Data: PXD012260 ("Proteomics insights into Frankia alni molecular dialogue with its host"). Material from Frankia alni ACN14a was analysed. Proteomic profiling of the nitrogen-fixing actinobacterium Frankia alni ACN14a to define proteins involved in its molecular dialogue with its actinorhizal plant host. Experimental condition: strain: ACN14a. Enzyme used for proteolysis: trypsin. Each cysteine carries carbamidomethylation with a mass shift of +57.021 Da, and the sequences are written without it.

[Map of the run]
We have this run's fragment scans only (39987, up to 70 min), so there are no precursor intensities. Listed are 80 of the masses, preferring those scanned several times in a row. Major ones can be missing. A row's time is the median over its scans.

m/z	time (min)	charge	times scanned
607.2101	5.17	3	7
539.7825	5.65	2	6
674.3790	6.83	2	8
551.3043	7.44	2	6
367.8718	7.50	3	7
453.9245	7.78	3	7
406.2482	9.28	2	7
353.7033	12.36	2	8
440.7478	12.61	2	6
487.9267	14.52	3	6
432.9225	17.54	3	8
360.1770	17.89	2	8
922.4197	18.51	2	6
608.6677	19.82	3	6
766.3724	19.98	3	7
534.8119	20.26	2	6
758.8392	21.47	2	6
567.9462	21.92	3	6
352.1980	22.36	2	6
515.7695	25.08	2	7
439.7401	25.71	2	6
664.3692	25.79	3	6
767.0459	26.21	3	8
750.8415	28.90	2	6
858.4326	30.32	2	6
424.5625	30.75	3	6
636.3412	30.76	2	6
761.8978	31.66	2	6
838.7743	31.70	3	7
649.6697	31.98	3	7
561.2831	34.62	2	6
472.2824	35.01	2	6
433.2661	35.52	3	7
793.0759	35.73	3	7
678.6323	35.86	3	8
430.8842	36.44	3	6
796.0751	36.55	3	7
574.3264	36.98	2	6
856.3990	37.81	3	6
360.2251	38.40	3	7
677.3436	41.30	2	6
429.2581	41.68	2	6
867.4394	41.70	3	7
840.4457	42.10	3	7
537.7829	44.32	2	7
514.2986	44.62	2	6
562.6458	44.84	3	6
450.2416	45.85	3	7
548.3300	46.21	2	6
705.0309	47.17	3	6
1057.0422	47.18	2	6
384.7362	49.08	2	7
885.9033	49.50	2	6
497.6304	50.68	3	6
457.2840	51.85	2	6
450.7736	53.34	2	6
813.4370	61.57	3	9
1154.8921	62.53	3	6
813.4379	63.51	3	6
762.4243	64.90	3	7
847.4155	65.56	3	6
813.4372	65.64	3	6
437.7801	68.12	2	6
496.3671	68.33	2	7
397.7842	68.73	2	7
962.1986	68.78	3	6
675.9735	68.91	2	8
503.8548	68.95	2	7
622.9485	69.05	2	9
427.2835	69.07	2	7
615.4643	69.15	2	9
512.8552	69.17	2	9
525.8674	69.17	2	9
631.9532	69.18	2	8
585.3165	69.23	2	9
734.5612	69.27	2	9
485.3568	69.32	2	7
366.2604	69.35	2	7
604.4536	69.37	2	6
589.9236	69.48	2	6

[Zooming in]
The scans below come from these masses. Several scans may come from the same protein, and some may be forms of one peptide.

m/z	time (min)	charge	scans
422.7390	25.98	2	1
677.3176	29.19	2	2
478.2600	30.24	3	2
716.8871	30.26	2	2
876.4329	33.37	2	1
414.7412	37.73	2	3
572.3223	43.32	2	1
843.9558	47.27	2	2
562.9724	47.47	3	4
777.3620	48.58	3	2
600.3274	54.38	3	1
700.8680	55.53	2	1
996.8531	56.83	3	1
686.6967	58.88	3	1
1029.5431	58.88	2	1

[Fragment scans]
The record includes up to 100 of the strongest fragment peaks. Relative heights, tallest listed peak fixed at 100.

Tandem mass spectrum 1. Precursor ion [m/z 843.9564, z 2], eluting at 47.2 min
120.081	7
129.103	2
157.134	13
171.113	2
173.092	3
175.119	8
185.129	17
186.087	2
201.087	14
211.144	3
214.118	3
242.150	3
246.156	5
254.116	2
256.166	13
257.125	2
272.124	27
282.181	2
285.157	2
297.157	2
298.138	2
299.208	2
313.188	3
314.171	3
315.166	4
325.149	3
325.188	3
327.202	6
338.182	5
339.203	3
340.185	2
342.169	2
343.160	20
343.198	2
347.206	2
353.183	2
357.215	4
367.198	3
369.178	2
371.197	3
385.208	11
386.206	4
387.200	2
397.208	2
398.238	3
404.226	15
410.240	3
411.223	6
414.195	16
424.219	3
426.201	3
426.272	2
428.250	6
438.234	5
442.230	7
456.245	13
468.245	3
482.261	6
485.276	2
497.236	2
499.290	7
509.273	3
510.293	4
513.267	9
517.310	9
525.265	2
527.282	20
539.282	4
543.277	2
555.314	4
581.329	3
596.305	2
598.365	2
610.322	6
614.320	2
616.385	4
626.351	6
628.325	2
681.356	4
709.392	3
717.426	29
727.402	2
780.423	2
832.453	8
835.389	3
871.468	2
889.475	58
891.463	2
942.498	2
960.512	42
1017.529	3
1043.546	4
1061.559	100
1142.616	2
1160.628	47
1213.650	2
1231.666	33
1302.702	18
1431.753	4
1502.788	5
Peptide: AIAEAAVTAGDTVIGTAR - 99%
Fragment ions: {"157.134": "a2", "171.113": "internal AV", "173.092": "internal TA", "175.119": "y1", "185.129": "b2", "201.087": "internal AE", "242.150": "internal AAV", "246.156": "y2", "254.116": "internal AEA-H2O", "256.166": "b3", "272.124": "internal AEA", "314.171": "internal IAE", "343.160": "internal AEAA", "343.198": "internal AAVT", "347.206": "y3", "357.215": "a4", "367.198": "b4-H2O", "385.208": "b4", "387.200": "y4-NH3", "404.226": "y4", "428.250": "a5", "438.234": "b5-H2O", "456.245": "b5", "499.290": "a6", "509.273": "b6-H2O", "517.310": "y5", "527.282": "b6", "598.365": "y6-H2O", "616.385": "y6", "626.351": "b7", "709.392": "b8-H2O", "717.426": "y7", "727.402": "b8", "780.423": "b9-H2O", "832.453": "y8", "871.468": "y9-H2O", "889.475": "y9", "942.498": "y10-H2O", "960.512": "y10", "1043.546": "y11-H2O", "1061.559": "y11", "1142.616": "y12-H2O", "1160.628": "y12", "1213.650": "y13-H2O", "1231.666": "y13", "1302.702": "y14", "1431.753": "y15", "1502.788": "y16"}

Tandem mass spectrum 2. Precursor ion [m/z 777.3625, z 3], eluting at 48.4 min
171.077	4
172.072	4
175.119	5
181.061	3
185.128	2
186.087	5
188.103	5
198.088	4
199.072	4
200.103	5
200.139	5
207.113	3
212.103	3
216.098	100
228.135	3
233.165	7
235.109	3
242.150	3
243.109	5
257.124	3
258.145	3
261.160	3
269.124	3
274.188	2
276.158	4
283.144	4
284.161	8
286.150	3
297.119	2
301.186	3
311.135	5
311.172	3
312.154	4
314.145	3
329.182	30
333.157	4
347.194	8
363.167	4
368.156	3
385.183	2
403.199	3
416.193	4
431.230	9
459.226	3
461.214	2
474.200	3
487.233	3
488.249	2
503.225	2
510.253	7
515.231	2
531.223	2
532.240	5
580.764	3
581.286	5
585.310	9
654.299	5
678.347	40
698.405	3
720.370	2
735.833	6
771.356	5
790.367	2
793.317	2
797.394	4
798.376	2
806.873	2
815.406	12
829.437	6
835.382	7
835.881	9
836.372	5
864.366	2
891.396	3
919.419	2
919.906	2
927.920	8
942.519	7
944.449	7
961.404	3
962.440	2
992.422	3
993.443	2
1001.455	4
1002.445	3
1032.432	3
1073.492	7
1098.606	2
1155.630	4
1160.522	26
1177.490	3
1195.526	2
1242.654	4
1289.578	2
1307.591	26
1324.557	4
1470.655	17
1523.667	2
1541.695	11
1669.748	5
Peptide: TNLFGQGAAYFSEEHPAYAEK - 99%
Fragment ions: {"186.087": "internal GQ", "188.103": "a2", "198.088": "b2-H2O", "199.072": "b2-NH3", "200.103": "internal GAA", "200.139": "internal NL-CO", "207.113": "internal AY-CO", "216.098": "b2", "228.135": "internal NL", "233.165": "internal LF-CO", "235.109": "internal AY", "243.109": "internal GQG", "257.124": "internal QGA", "258.145": "y2-H2O", "261.160": "internal LF", "276.158": "y2", "301.186": "a3", "311.172": "b3-H2O", "312.154": "b3-NH3", "314.145": "internal GQGA", "329.182": "b3", "333.157": "internal FGQ", "347.194": "y3", "363.167": "internal GAAY", "403.199": "internal PAYA", "459.226": "b4-NH3", "510.253": "y4", "532.240": "internal PAYAE", "580.764": "y10^2", "654.299": "y11^2", "678.347": "y6", "735.833": "y12^2", "771.356": "y13^2", "797.394": "y7-H2O", "798.376": "y7-NH3", "806.873": "y14^2", "815.406": "y7", "835.382": "y15^2", "835.881": "y15^2+i", "927.920": "y17^2", "944.449": "y8", "1001.455": "y18^2", "1073.492": "y9", "1160.522": "y10", "1289.578": "y11-H2O", "1307.591": "y11", "1470.655": "y12", "1523.667": "y13-H2O", "1541.695": "y13", "1669.748": "y15"}

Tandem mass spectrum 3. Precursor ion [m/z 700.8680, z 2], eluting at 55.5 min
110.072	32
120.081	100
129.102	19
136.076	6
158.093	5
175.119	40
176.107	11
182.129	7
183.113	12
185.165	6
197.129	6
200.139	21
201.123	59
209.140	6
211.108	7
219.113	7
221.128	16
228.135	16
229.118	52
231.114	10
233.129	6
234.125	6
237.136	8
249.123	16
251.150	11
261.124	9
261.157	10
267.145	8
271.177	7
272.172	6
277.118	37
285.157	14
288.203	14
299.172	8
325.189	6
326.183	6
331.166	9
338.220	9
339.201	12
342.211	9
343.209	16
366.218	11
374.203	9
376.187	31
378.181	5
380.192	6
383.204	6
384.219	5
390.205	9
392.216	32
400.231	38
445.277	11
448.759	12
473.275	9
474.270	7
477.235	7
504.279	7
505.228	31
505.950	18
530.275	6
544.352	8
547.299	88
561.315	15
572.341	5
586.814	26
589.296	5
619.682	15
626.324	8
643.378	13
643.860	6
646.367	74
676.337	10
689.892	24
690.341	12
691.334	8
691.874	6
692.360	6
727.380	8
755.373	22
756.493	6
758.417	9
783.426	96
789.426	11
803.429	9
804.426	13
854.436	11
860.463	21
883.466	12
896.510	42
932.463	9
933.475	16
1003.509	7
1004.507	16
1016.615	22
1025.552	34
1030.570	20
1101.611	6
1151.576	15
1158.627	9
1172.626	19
Peptide: DLFELHVFGPAR - 99%
Fragment ions: {"110.072": "imm(H)", "120.081": "imm(F)", "158.093": "y1-NH3", "175.119": "y1", "201.123": "a2", "209.140": "internal HV-CO", "211.108": "b2-H2O", "229.118": "b2", "237.136": "internal HV", "249.123": "internal FE-CO", "251.150": "internal LH", "261.157": "internal LF", "277.118": "internal FE", "326.183": "y3-NH3", "343.209": "y3", "376.187": "b3", "380.192": "internal ELH", "383.204": "y4-NH3", "390.205": "internal LFE", "392.216": "y7^2", "400.231": "y4", "448.759": "y8^2", "477.235": "a4", "504.279": "y9-H2O^2", "505.228": "b4", "530.275": "y5-NH3", "547.299": "y5", "586.814": "y10^2", "646.367": "y6", "692.360": "precursor-NH3^2", "727.380": "a6", "755.373": "b6", "783.426": "y7", "854.436": "b7", "896.510": "y8", "1025.552": "y9", "1172.626": "y10"}
Likely also present: AGLGAGLAIDAFAPR, charge 2, m/z 700.39; its peaks: y2 272.172, b4 299.172, y5 561.315, y6 676.337, y7 789.426, y8 860.463, y10 1030.570, y11 1101.611, y12 1158.627

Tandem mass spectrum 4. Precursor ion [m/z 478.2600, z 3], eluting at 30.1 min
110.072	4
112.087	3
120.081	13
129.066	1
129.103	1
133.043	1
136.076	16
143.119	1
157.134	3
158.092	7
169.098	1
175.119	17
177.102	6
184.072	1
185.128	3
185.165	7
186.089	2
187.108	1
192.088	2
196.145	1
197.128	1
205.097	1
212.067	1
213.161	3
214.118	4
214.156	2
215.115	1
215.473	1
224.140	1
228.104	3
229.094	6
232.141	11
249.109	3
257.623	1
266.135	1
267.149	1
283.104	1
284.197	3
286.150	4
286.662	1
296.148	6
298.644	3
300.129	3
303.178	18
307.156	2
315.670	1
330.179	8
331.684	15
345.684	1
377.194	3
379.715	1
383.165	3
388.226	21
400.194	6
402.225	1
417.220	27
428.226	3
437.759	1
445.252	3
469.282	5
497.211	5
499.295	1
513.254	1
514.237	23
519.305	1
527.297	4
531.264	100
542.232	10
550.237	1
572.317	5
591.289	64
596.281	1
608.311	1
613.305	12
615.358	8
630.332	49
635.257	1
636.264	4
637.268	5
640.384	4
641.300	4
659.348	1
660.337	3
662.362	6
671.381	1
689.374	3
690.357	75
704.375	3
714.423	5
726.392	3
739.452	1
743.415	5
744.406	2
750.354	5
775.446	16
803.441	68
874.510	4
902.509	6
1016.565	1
Peptide: YGRVDVLVNNAGR - 99%
Fragment ions: {"112.087": "imm(R-NH3)", "129.066": "internal AG", "136.076": "imm(Y)", "158.092": "y1-NH3", "175.119": "y1", "185.165": "internal VL-CO", "186.089": "internal NA", "213.161": "internal VL", "214.118": "internal VN", "215.115": "y2-NH3", "229.094": "internal NN", "232.141": "y2", "257.623": "y5-NH3^2", "266.135": "y5^2", "286.150": "y3-NH3", "296.148": "b5^2", "300.129": "internal NNA", "303.178": "y3", "307.156": "y6-NH3^2", "315.670": "y6^2", "345.684": "b6^2", "377.194": "b3", "400.194": "y4-NH3", "402.225": "b7^2", "417.220": "y4", "428.226": "internal GRVD", "514.237": "y5-NH3", "531.264": "y5", "591.289": "b5", "613.305": "y6-NH3", "630.332": "y6", "662.362": "a6", "690.357": "b6", "726.392": "y7-NH3", "743.415": "y7", "775.446": "a7", "803.441": "b7", "874.510": "a8", "902.509": "b8"}

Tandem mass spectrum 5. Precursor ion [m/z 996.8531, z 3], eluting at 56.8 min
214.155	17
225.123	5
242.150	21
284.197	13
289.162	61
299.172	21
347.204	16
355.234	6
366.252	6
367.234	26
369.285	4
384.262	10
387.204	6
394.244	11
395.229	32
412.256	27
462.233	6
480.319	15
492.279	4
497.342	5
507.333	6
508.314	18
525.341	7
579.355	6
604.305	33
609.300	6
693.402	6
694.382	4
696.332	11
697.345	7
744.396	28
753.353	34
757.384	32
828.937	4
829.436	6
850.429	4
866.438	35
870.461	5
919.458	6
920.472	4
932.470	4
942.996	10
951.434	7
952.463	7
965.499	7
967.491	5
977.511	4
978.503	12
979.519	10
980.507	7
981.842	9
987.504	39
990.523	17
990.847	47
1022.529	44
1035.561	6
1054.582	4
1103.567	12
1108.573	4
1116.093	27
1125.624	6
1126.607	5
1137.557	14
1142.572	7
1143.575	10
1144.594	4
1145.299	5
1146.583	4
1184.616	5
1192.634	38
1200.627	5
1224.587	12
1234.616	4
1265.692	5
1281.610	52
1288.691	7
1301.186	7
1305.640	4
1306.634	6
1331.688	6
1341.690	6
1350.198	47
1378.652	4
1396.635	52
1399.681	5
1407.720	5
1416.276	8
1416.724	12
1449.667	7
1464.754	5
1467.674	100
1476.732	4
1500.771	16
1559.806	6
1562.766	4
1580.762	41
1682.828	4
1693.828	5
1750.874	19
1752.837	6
Peptide: RTEALADLLAAYPDRVEAISLDVTDGGR as its M+1 isotope - 99%
Fragment ions: {"289.162": "y3", "387.204": "b3", "492.279": "b9^2", "604.305": "y6", "744.396": "y14^2", "757.384": "b7", "828.937": "b15^2", "829.436": "b15^2+i", "850.429": "y16^2", "870.461": "b8", "919.458": "y9", "942.996": "b17^2", "967.491": "y18^2", "978.503": "b18^2", "990.523": "precursor-H2O^3", "990.847": "precursor-NH3^3", "1054.582": "b10", "1103.567": "y11", "1116.093": "y21^2", "1125.624": "b11", "1126.607": "b21-NH3^2", "1192.634": "b22^2", "1200.627": "y23-NH3^2", "1288.691": "b12", "1301.186": "y25^2", "1331.688": "y13", "1341.690": "b25-NH3^2", "1350.198": "b25^2", "1407.720": "y27-NH3^2", "1500.771": "b14", "1682.828": "y16-NH3"}

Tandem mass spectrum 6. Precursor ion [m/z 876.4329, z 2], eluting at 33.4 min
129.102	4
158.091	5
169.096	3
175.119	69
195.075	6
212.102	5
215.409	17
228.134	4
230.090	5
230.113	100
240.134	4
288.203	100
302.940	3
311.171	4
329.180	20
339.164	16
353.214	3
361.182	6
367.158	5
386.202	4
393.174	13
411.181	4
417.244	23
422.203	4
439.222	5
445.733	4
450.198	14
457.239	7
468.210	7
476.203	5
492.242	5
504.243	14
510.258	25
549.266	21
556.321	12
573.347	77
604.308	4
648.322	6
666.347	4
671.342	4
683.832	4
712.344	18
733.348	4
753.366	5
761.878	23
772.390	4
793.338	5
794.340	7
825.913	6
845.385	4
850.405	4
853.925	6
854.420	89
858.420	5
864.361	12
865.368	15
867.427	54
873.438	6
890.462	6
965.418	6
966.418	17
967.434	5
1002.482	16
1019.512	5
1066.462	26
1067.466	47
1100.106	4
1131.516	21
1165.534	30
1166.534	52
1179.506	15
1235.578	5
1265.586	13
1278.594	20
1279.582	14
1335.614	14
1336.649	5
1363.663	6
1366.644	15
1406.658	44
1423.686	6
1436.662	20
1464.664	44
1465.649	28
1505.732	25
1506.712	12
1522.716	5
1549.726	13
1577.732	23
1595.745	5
Peptide: TQVGAFEETTDRELR - 99%
Fragment ions: {"158.091": "y1-NH3", "175.119": "y1", "212.102": "b2-H2O", "228.134": "internal QV", "230.113": "b2", "288.203": "y2", "311.171": "b3-H2O", "329.180": "b3", "386.202": "b4", "417.244": "y3", "439.222": "b5-H2O", "445.733": "y7^2", "457.239": "b5", "510.258": "y8^2", "556.321": "y4-NH3", "573.347": "y4", "604.308": "b6", "648.322": "y10^2", "671.342": "y5-NH3", "683.832": "y11^2", "712.344": "y12^2", "733.348": "b7", "753.366": "y13-NH3^2", "761.878": "y13^2", "772.390": "y6-NH3", "825.913": "y14^2", "867.427": "precursor-H2O^2", "873.438": "y7-NH3", "890.462": "y7", "1002.482": "y8-NH3", "1019.512": "y8", "1131.516": "y9-NH3", "1179.506": "b11", "1278.594": "y10-NH3", "1335.614": "b12", "1366.644": "y11", "1406.658": "y12-NH3", "1423.686": "y12", "1436.662": "a13", "1464.664": "b13", "1505.732": "y13-NH3", "1577.732": "b14"}

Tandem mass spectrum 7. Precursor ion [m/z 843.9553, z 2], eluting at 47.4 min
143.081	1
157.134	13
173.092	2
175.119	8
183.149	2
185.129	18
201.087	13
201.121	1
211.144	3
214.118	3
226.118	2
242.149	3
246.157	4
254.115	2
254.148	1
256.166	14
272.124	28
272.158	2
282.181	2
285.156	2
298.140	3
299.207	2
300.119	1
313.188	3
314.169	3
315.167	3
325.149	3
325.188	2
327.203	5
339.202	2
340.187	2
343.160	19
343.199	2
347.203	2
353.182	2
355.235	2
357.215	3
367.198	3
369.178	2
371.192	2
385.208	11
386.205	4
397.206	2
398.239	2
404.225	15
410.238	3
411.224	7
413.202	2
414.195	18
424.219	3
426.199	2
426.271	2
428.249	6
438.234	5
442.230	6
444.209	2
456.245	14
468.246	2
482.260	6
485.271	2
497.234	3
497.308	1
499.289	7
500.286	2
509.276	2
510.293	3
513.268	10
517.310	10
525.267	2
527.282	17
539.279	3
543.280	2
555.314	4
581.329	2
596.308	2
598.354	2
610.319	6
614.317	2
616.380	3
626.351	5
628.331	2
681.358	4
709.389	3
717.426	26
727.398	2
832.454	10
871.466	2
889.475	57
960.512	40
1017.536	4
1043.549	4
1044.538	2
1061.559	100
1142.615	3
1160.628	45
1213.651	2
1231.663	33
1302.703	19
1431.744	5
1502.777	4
The same precursor as scan 1 and at about the same time. The peaks in common include that scan's y9, y10, y11, y12, y13, y14, y15 and y16.
Peptide: AIAEAAVTAGDTVIGTAR - 99%
Fragment ions: {"143.081": "internal AA", "157.134": "a2", "173.092": "internal TA", "175.119": "y1", "185.129": "b2", "201.087": "internal AE", "242.149": "internal AAV", "246.157": "y2", "254.115": "internal AEA-H2O", "256.166": "b3", "272.124": "internal AEA", "314.169": "internal IAE", "343.160": "internal AEAA", "343.199": "internal AAVT", "347.203": "y3", "357.215": "a4", "367.198": "b4-H2O", "371.192": "internal EAAV", "385.208": "b4", "404.225": "y4", "428.249": "a5", "438.234": "b5-H2O", "456.245": "b5", "499.289": "a6", "500.286": "y5-NH3", "509.276": "b6-H2O", "517.310": "y5", "527.282": "b6", "598.354": "a7", "616.380": "y6", "626.351": "b7", "709.389": "b8-H2O", "717.426": "y7", "727.398": "b8", "832.454": "y8", "871.466": "y9-H2O", "889.475": "y9", "960.512": "y10", "1043.549": "y11-H2O", "1044.538": "y11-NH3", "1061.559": "y11", "1142.615": "y12-H2O", "1160.628": "y12", "1213.651": "y13-H2O", "1231.663": "y13", "1302.703": "y14", "1431.744": "y15", "1502.777": "y16"}

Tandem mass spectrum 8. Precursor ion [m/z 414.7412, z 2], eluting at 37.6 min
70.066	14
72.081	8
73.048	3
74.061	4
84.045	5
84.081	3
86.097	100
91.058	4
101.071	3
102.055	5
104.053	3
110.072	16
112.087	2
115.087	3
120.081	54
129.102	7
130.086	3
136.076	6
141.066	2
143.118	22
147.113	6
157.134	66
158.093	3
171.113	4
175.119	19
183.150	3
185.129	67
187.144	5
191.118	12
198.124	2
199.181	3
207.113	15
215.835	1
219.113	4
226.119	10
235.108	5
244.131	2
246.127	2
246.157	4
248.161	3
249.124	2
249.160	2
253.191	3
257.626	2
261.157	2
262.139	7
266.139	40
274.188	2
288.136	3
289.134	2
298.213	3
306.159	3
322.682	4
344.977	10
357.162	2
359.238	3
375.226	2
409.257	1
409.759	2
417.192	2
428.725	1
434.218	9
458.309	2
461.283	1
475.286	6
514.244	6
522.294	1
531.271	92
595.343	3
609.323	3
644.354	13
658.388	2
Peptide: ALLPQMR - 99%
Fragment ions: {"70.066": "imm(P)", "84.045": "imm(Q-NH3)", "86.097": "imm(L/I)", "101.071": "imm(Q)", "104.053": "imm(M)", "112.087": "imm(R-NH3)", "157.134": "a2", "158.093": "y1-NH3", "175.119": "y1", "185.129": "b2", "198.124": "internal PQ-CO", "226.119": "internal PQ", "257.626": "y4-NH3^2", "266.139": "y4^2", "289.134": "y2-NH3", "298.213": "b3", "306.159": "y2", "322.682": "y5^2", "357.162": "internal PQM", "417.192": "y3-NH3", "434.218": "y3", "514.244": "y4-NH3", "531.271": "y4", "644.354": "y5"}

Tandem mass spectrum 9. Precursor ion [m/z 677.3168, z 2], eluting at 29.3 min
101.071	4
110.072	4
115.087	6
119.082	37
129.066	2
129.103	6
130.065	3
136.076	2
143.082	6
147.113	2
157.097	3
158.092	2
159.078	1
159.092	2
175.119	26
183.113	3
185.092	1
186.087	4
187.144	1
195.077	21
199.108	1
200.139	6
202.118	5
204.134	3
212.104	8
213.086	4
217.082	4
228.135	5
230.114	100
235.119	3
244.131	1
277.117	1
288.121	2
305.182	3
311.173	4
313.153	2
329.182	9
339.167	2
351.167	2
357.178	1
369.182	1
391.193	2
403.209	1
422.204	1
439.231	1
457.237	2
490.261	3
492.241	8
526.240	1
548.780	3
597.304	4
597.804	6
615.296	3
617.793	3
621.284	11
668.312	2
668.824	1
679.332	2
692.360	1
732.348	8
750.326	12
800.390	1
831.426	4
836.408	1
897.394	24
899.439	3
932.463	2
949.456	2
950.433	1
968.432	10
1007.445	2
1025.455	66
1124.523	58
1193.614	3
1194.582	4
Relative to scan 6, the neutral mass is about 398.23 Da lighter. The peaks in common include that scan's b2, b3, b5 and y1. Moved by the same mass: scan 6's y7 to 492.241 (y4 here), y8 to 621.284 (y5 here), y11 to 968.432 (y8 here), y12 to 1025.455 (y9 here).
Peptide: TQVGAFEETTDR - 99%
Fragment ions: {"101.071": "imm(Q)", "129.066": "internal GA", "129.103": "internal VG-CO", "157.097": "internal VG", "158.092": "y1-NH3", "175.119": "y1", "200.139": "internal QV-CO", "202.118": "a2", "212.104": "b2-H2O", "213.086": "b2-NH3", "217.082": "internal TD", "228.135": "internal QV", "230.114": "b2", "277.117": "internal FE", "311.173": "b3-H2O", "329.182": "b3", "391.193": "y3", "439.231": "b5-H2O", "457.237": "b5", "492.241": "y4", "617.793": "y11-H2O^2", "621.284": "y5", "668.312": "precursor-H2O^2", "750.326": "y6", "897.394": "y7", "968.432": "y8", "1007.445": "y9-H2O", "1025.455": "y9", "1124.523": "y10"}

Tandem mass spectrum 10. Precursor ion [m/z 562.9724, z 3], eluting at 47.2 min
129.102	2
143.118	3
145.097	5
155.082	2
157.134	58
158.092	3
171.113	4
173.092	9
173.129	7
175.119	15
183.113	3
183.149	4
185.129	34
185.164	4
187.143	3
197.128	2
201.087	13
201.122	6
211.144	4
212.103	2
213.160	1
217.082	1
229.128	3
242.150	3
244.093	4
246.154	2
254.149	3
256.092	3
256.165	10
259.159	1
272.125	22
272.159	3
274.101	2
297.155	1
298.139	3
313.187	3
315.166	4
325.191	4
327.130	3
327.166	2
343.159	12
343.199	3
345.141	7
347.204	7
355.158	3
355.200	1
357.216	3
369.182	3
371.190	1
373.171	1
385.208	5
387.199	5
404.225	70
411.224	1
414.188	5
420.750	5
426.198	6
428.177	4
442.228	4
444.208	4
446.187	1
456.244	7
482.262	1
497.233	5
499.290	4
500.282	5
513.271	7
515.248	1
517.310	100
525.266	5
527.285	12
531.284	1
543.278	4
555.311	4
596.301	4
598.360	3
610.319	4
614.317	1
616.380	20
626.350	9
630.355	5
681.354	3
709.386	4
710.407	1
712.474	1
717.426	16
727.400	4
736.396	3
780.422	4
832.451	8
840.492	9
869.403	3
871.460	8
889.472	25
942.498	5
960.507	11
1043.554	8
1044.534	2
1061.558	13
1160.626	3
The same neutral mass as scan 7, at another charge and at about the same time. The peaks in common include that scan's y5, y6, y7, y8, y9, y10, y11 and y12.
Peptide: AIAEAAVTAGDTVIGTAR - 99%
Fragment ions: {"143.118": "internal AV-CO", "145.097": "internal TA-CO", "155.082": "internal TA-H2O", "157.134": "a2", "158.092": "y1-NH3", "171.113": "internal AV", "173.092": "internal TA", "173.129": "internal VT-CO", "175.119": "y1", "183.113": "internal VT-H2O", "185.129": "b2", "185.164": "internal VI-CO", "201.087": "internal AE", "201.122": "internal VT", "213.160": "internal VI", "217.082": "internal DT", "229.128": "y2-NH3", "242.150": "internal AAV", "244.093": "internal AGD", "246.154": "y2", "254.149": "internal AVT-H2O", "256.092": "internal GDT-H2O", "256.165": "b3", "259.159": "y5^2", "272.125": "internal AEA", "272.159": "internal AVT", "274.101": "internal GDT", "343.159": "internal AEAA", "343.199": "internal AAVT", "345.141": "internal TAGD", "347.204": "y3", "357.216": "a4", "371.190": "internal EAAV", "373.171": "internal GDTV", "385.208": "b4", "387.199": "y4-NH3", "404.225": "y4", "456.244": "b5", "499.290": "a6", "500.282": "y5-NH3", "517.310": "y5", "527.285": "b6", "531.284": "y11^2", "598.360": "y6-H2O", "616.380": "y6", "626.350": "b7", "709.386": "b8-H2O", "717.426": "y7", "727.400": "b8", "780.422": "b9-H2O", "832.451": "y8", "871.460": "y9-H2O", "889.472": "y9", "942.498": "y10-H2O", "960.507": "y10", "1043.554": "y11-H2O", "1044.534": "y11-NH3", "1061.558": "y11", "1160.626": "y12"}

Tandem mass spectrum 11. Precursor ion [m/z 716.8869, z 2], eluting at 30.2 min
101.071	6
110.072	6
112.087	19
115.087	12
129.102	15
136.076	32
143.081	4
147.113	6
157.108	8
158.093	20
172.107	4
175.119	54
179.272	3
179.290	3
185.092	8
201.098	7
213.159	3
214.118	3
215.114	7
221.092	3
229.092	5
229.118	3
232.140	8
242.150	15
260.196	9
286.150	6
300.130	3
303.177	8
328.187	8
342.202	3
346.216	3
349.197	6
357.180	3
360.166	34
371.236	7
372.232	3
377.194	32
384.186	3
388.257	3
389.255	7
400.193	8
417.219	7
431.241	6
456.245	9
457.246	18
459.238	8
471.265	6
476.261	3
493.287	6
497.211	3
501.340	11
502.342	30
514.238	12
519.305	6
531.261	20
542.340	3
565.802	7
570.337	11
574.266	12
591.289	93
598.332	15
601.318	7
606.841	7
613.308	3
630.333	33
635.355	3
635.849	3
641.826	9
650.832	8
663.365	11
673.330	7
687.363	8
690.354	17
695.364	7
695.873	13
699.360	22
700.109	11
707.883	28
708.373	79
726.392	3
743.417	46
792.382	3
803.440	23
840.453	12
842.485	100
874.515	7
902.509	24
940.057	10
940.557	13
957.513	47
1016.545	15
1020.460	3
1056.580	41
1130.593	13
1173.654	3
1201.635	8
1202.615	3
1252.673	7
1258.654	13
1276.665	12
Same neutral mass as scan 4, at another charge and at about the same time. The peaks in common include that scan's b8, y1, y2, y3, y4, y5, y6 and y7.
Peptide: YGRVDVLVNNAGR - 99%
Fragment ions: {"112.087": "imm(R-NH3)", "136.076": "imm(Y)", "157.108": "y1-H2O", "158.093": "y1-NH3", "175.119": "y1", "201.098": "internal NN-CO", "213.159": "internal VL", "214.118": "internal VN", "215.114": "y2-NH3", "221.092": "b2", "229.092": "internal NN", "232.140": "y2", "286.150": "y3-NH3", "300.130": "internal NNA", "303.177": "y3", "328.187": "internal DVL", "349.197": "a3", "360.166": "b3-NH3", "377.194": "b3", "400.193": "y4-NH3", "417.219": "y4", "459.238": "b4-NH3", "476.261": "b4", "514.238": "y5-NH3", "531.261": "y5", "565.802": "b10^2", "574.266": "b5-NH3", "591.289": "b5", "598.332": "y11-NH3^2", "601.318": "b11^2", "606.841": "y11^2", "613.308": "y6-NH3", "630.333": "y6", "635.355": "y12^2", "673.330": "b6-NH3", "690.354": "b6", "707.883": "precursor-H2O^2", "708.373": "precursor-NH3^2", "726.392": "y7-NH3", "743.417": "y7", "803.440": "b7", "842.485": "y8", "874.515": "a8", "902.509": "b8", "957.513": "y9", "1016.545": "b9", "1056.580": "y10", "1130.593": "b10", "1201.635": "b11", "1252.673": "y12-NH3", "1258.654": "b12"}

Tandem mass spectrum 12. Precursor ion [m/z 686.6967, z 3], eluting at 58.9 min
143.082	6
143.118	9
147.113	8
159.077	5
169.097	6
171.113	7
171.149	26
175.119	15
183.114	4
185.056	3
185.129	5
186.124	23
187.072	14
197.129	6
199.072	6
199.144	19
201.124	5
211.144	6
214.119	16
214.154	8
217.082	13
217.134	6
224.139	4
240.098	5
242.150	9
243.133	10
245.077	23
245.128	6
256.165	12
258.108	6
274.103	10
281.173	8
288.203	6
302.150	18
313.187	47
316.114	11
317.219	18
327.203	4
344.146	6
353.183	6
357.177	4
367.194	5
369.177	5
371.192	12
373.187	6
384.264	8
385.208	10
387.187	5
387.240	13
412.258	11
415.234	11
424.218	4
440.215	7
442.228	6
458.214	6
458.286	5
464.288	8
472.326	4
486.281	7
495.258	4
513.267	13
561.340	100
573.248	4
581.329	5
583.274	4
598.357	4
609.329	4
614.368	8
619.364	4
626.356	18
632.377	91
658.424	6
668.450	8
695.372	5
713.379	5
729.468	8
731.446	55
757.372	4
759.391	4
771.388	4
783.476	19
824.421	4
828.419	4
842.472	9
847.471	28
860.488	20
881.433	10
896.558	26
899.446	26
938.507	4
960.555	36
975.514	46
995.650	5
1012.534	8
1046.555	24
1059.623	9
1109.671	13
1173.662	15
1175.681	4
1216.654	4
Peptide: AALEQLSEGLADEVAPFGIK - 99%
Fragment ions: {"143.082": "b2", "143.118": "internal GL-CO", "147.113": "y1", "159.077": "internal EG-CO", "169.097": "internal AP", "171.113": "internal GL", "183.114": "internal LS-H2O", "185.129": "internal AL", "187.072": "internal EG", "199.072": "internal SE-H2O", "201.124": "internal LS", "214.154": "internal QL-CO", "217.082": "internal SE", "217.134": "internal PF-CO", "240.098": "internal EQ-H2O", "242.150": "internal QL", "243.133": "internal LE", "245.077": "internal DE", "245.128": "internal PF", "256.165": "b3", "258.108": "internal EQ", "274.103": "internal SEG", "281.173": "y5^2", "302.150": "internal PFG", "316.114": "internal ADE", "317.219": "y3", "344.146": "internal DEV", "353.183": "internal LEQ-H2O", "357.177": "internal GLAD", "367.194": "b4-H2O", "371.192": "internal LEQ", "373.187": "internal APFG", "385.208": "b4", "387.187": "internal LSEG", "415.234": "internal VAPF", "442.228": "internal ALEQ", "464.288": "y4", "495.258": "b5-H2O", "513.267": "b5", "561.340": "y5", "598.357": "a6", "609.329": "b6-NH3", "626.356": "b6", "632.377": "y6", "695.372": "b7-H2O", "713.379": "b7", "731.446": "y7", "824.421": "b8-H2O", "842.472": "y8-H2O", "860.488": "y8", "881.433": "b9-H2O", "899.446": "b9", "975.514": "y9", "1012.534": "b10", "1046.555": "y10", "1216.654": "y12"}

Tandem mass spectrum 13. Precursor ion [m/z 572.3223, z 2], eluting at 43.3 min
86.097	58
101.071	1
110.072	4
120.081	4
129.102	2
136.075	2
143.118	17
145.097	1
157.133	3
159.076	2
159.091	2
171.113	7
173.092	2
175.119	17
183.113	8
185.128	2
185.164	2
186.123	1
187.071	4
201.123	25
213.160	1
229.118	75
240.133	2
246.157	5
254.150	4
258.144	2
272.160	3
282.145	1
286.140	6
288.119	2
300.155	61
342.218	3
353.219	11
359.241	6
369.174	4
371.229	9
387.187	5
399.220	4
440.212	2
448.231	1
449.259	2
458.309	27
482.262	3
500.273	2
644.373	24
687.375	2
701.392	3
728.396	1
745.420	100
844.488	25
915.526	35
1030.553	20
Peptide: IDAVTADVLAR - 99%
Fragment ions: {"86.097": "imm(L/I)", "143.118": "internal AV-CO", "145.097": "internal TA-CO", "157.133": "internal LA-CO", "159.076": "internal DA-CO", "171.113": "internal AV", "173.092": "internal TA", "175.119": "y1", "185.128": "internal LA", "185.164": "internal VL-CO", "187.071": "internal DA", "201.123": "a2", "213.160": "internal VL", "229.118": "b2", "246.157": "y2", "272.160": "a3", "282.145": "b3-H2O", "286.140": "internal DAV", "288.119": "internal TAD", "300.155": "b3", "342.218": "y3-NH3", "359.241": "y3", "371.229": "a4", "387.187": "internal DAVT", "399.220": "b4", "449.259": "y9-H2O^2", "458.309": "y4", "482.262": "b5-H2O", "500.273": "b5", "644.373": "y6", "728.396": "y7-NH3", "745.420": "y7", "844.488": "y8", "915.526": "y9", "1030.553": "y10"}

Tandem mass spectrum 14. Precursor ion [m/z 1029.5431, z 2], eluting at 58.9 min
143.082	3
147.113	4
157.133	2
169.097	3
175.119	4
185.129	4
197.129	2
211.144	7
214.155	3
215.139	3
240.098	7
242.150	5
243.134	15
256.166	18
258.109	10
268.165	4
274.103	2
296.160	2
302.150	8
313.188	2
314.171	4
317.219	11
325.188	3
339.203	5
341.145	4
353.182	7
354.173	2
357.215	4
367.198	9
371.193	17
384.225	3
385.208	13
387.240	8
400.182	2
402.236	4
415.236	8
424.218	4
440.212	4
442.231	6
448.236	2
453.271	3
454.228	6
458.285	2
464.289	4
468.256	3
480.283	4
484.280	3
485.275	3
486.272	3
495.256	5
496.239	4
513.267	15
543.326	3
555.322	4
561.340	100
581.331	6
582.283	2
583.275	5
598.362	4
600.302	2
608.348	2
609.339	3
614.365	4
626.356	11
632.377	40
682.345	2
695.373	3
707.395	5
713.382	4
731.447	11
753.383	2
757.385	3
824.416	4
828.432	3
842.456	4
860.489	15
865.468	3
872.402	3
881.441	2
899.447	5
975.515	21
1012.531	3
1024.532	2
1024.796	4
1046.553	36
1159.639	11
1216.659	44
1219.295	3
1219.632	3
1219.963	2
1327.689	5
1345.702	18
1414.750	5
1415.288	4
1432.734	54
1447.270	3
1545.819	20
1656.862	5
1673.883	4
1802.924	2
Same neutral mass as scan 12, in a different charge state and at about the same time. Recurring here: that scan's y4, y5, y6, y7, y8, y9, y10 and y12.
Peptide: AALEQLSEGLADEVAPFGIK - 99%
Fragment ions: {"143.082": "b2", "147.113": "y1", "157.133": "internal AL-CO", "169.097": "internal AP", "185.129": "internal AL", "214.155": "internal QL-CO", "215.139": "internal LE-CO", "240.098": "internal EQ-H2O", "242.150": "internal QL", "243.134": "internal LE", "256.166": "b3", "258.109": "internal EQ", "268.165": "internal VAP", "274.103": "internal SEG", "296.160": "internal ALE-H2O", "302.150": "internal PFG", "314.171": "internal ALE", "317.219": "y3", "353.182": "internal LEQ-H2O", "357.215": "a4", "367.198": "b4-H2O", "371.193": "internal LEQ", "385.208": "b4", "415.236": "internal VAPF", "442.231": "internal ALEQ", "464.289": "y4", "484.280": "internal LEQL", "485.275": "a5", "495.256": "b5-H2O", "496.239": "b5-NH3", "513.267": "b5", "561.340": "y5", "626.356": "b6", "632.377": "y6", "695.373": "b7-H2O", "713.382": "b7", "731.447": "y7", "824.416": "b8-H2O", "828.432": "y16-H2O^2", "860.489": "y8", "881.441": "b9-H2O", "899.447": "b9", "975.515": "y9", "1012.531": "b10", "1046.553": "y10", "1159.639": "y11", "1216.659": "y12", "1327.689": "y13-H2O", "1345.702": "y13", "1432.734": "y14", "1545.819": "y15", "1656.862": "y16-NH3", "1673.883": "y16", "1802.924": "y17"}

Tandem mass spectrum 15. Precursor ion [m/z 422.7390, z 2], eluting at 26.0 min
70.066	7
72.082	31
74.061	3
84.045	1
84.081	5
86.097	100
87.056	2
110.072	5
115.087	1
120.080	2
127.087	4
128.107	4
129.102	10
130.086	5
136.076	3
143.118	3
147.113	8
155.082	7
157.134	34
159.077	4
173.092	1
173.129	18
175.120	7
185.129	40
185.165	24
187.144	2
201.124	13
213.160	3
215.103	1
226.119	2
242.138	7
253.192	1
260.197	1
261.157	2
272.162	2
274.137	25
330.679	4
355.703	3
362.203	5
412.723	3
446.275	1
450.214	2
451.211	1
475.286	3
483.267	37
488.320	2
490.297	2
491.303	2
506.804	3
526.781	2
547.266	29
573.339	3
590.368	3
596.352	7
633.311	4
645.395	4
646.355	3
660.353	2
Relative to scan 8, this peptide measures about 16.00 Da heavier. Shared peaks include scan 8's b2 and y1. Shifted by that mass, divided by the ion's charge: that scan's y3 to 450.214, y4 to 547.266, y4^2 to 274.137, y5 to 660.353, y5^2 to 330.679.
Peptide: ALLPQM[Oxidation]R - 98%
Fragment ions: {"70.066": "imm(P)", "84.045": "imm(Q-NH3)", "86.097": "imm(L/I)", "157.134": "a2", "175.120": "y1", "185.129": "b2", "226.119": "internal PQ", "242.138": "y4-CH4SO^2", "274.137": "y4^2", "330.679": "y5^2", "450.214": "y3", "483.267": "y4-CH4SO", "547.266": "y4", "596.352": "y5-CH4SO", "660.353": "y5"}

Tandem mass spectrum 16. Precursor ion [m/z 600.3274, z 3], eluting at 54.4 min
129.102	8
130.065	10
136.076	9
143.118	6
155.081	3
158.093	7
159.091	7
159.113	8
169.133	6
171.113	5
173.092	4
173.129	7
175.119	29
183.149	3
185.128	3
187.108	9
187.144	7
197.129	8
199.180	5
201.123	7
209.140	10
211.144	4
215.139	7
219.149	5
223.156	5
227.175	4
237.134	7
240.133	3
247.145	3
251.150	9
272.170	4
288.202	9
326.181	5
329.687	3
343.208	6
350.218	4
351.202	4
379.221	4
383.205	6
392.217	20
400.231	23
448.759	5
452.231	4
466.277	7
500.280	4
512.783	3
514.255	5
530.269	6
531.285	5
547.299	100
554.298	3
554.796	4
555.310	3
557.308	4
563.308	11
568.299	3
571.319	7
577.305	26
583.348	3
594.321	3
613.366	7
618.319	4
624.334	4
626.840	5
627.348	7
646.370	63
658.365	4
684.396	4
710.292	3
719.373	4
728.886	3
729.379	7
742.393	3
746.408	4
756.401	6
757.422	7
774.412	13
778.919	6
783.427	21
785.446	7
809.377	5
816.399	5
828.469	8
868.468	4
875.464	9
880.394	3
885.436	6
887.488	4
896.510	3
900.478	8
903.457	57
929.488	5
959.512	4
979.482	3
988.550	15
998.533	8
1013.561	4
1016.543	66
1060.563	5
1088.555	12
Against scan 3, the neutral mass is about 398.24 Da heavier. Recurring here: scan 3's y3, y4, y5, y6, y7, y7^2, y8 and y8^2. Moved by the same mass: scan 3's b2 to 627.348 (b5 here), b3 to 774.412 (b6 here), b4 to 903.457 (b7 here).
Peptide: ELRDLFELHVFGPAR - 99%
Fragment ions: {"155.081": "internal GP", "158.093": "y1-NH3", "175.119": "y1", "209.140": "internal HV-CO", "215.139": "a2", "219.149": "internal VF-CO", "223.156": "internal LH-CO", "237.134": "internal HV", "247.145": "internal VF", "251.150": "internal LH", "326.181": "y3-NH3", "343.208": "y3", "350.218": "internal LHV", "383.205": "y4-NH3", "392.217": "y7^2", "400.231": "y4", "448.759": "y8^2", "452.231": "b7^2", "530.269": "y5-NH3", "547.299": "y5", "557.308": "y14^3", "568.299": "b9-H2O^2", "577.305": "b9^2", "594.321": "precursor-H2O^3", "618.319": "b10-NH3^2", "626.840": "b10^2", "627.348": "b5", "646.370": "y6", "728.886": "b12^2", "756.401": "b6-H2O", "774.412": "b6", "778.919": "y13^2", "783.427": "y7", "875.464": "a7", "896.510": "y8", "903.457": "b7", "988.550": "a8", "998.533": "b8-H2O", "1016.543": "b8"}

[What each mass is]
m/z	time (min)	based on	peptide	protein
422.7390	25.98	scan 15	ALLPQM[Oxidation]R	3-ketoacyl-acyl carrier protein oxidoreductase (Partial match) (Q0RJM7)
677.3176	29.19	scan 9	TQVGAFEETTDR	3-ketoacyl-acyl carrier protein oxidoreductase (Partial match) (Q0RJM7)
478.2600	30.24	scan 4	YGRVDVLVNNAGR	3-ketoacyl-acyl carrier protein oxidoreductase (Partial match) (Q0RJM7)
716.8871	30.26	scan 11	YGRVDVLVNNAGR	3-ketoacyl-acyl carrier protein oxidoreductase (Partial match) (Q0RJM7)
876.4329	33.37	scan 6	TQVGAFEETTDRELR	3-ketoacyl-acyl carrier protein oxidoreductase (Partial match) (Q0RJM7)
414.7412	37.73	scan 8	ALLPQMR	3-ketoacyl-acyl carrier protein oxidoreductase (Partial match) (Q0RJM7)
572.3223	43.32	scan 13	IDAVTADVLAR	3-ketoacyl-acyl carrier protein oxidoreductase (Partial match) (Q0RJM7)
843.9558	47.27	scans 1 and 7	AIAEAAVTAGDTVIGTAR	3-ketoacyl-acyl carrier protein oxidoreductase (Partial match) (Q0RJM7)
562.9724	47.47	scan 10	AIAEAAVTAGDTVIGTAR	3-ketoacyl-acyl carrier protein oxidoreductase (Partial match) (Q0RJM7)
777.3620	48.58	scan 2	TNLFGQGAAYFSEEHPAYAEK	3-ketoacyl-acyl carrier protein oxidoreductase (Partial match) (Q0RJM7)
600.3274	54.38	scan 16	ELRDLFELHVFGPAR	3-ketoacyl-acyl carrier protein oxidoreductase (Partial match) (Q0RJM7)
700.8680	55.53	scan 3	DLFELHVFGPAR	3-ketoacyl-acyl carrier protein oxidoreductase (Partial match) (Q0RJM7)
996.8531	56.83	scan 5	RTEALADLLAAYPDRVEAISLDVTDGGR as its M+1 isotope	3-ketoacyl-acyl carrier protein oxidoreductase (Partial match) (Q0RJM7)
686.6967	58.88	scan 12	AALEQLSEGLADEVAPFGIK	3-ketoacyl-acyl carrier protein oxidoreductase (Partial match) (Q0RJM7)
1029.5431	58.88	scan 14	AALEQLSEGLADEVAPFGIK	3-ketoacyl-acyl carrier protein oxidoreductase (Partial match) (Q0RJM7)

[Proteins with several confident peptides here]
- Scans 1, 2, 3, 4, 5, 6, 7, 8, 9, 10, 11, 12, 13, 14, 15 and 16: 11 peptides of 3-ketoacyl-acyl carrier protein oxidoreductase (Partial match) (FRAAL3642, Q0RJM7). These scans cover residues 143-239, 243-249, 279-298 and 309-329 of its 404 residues.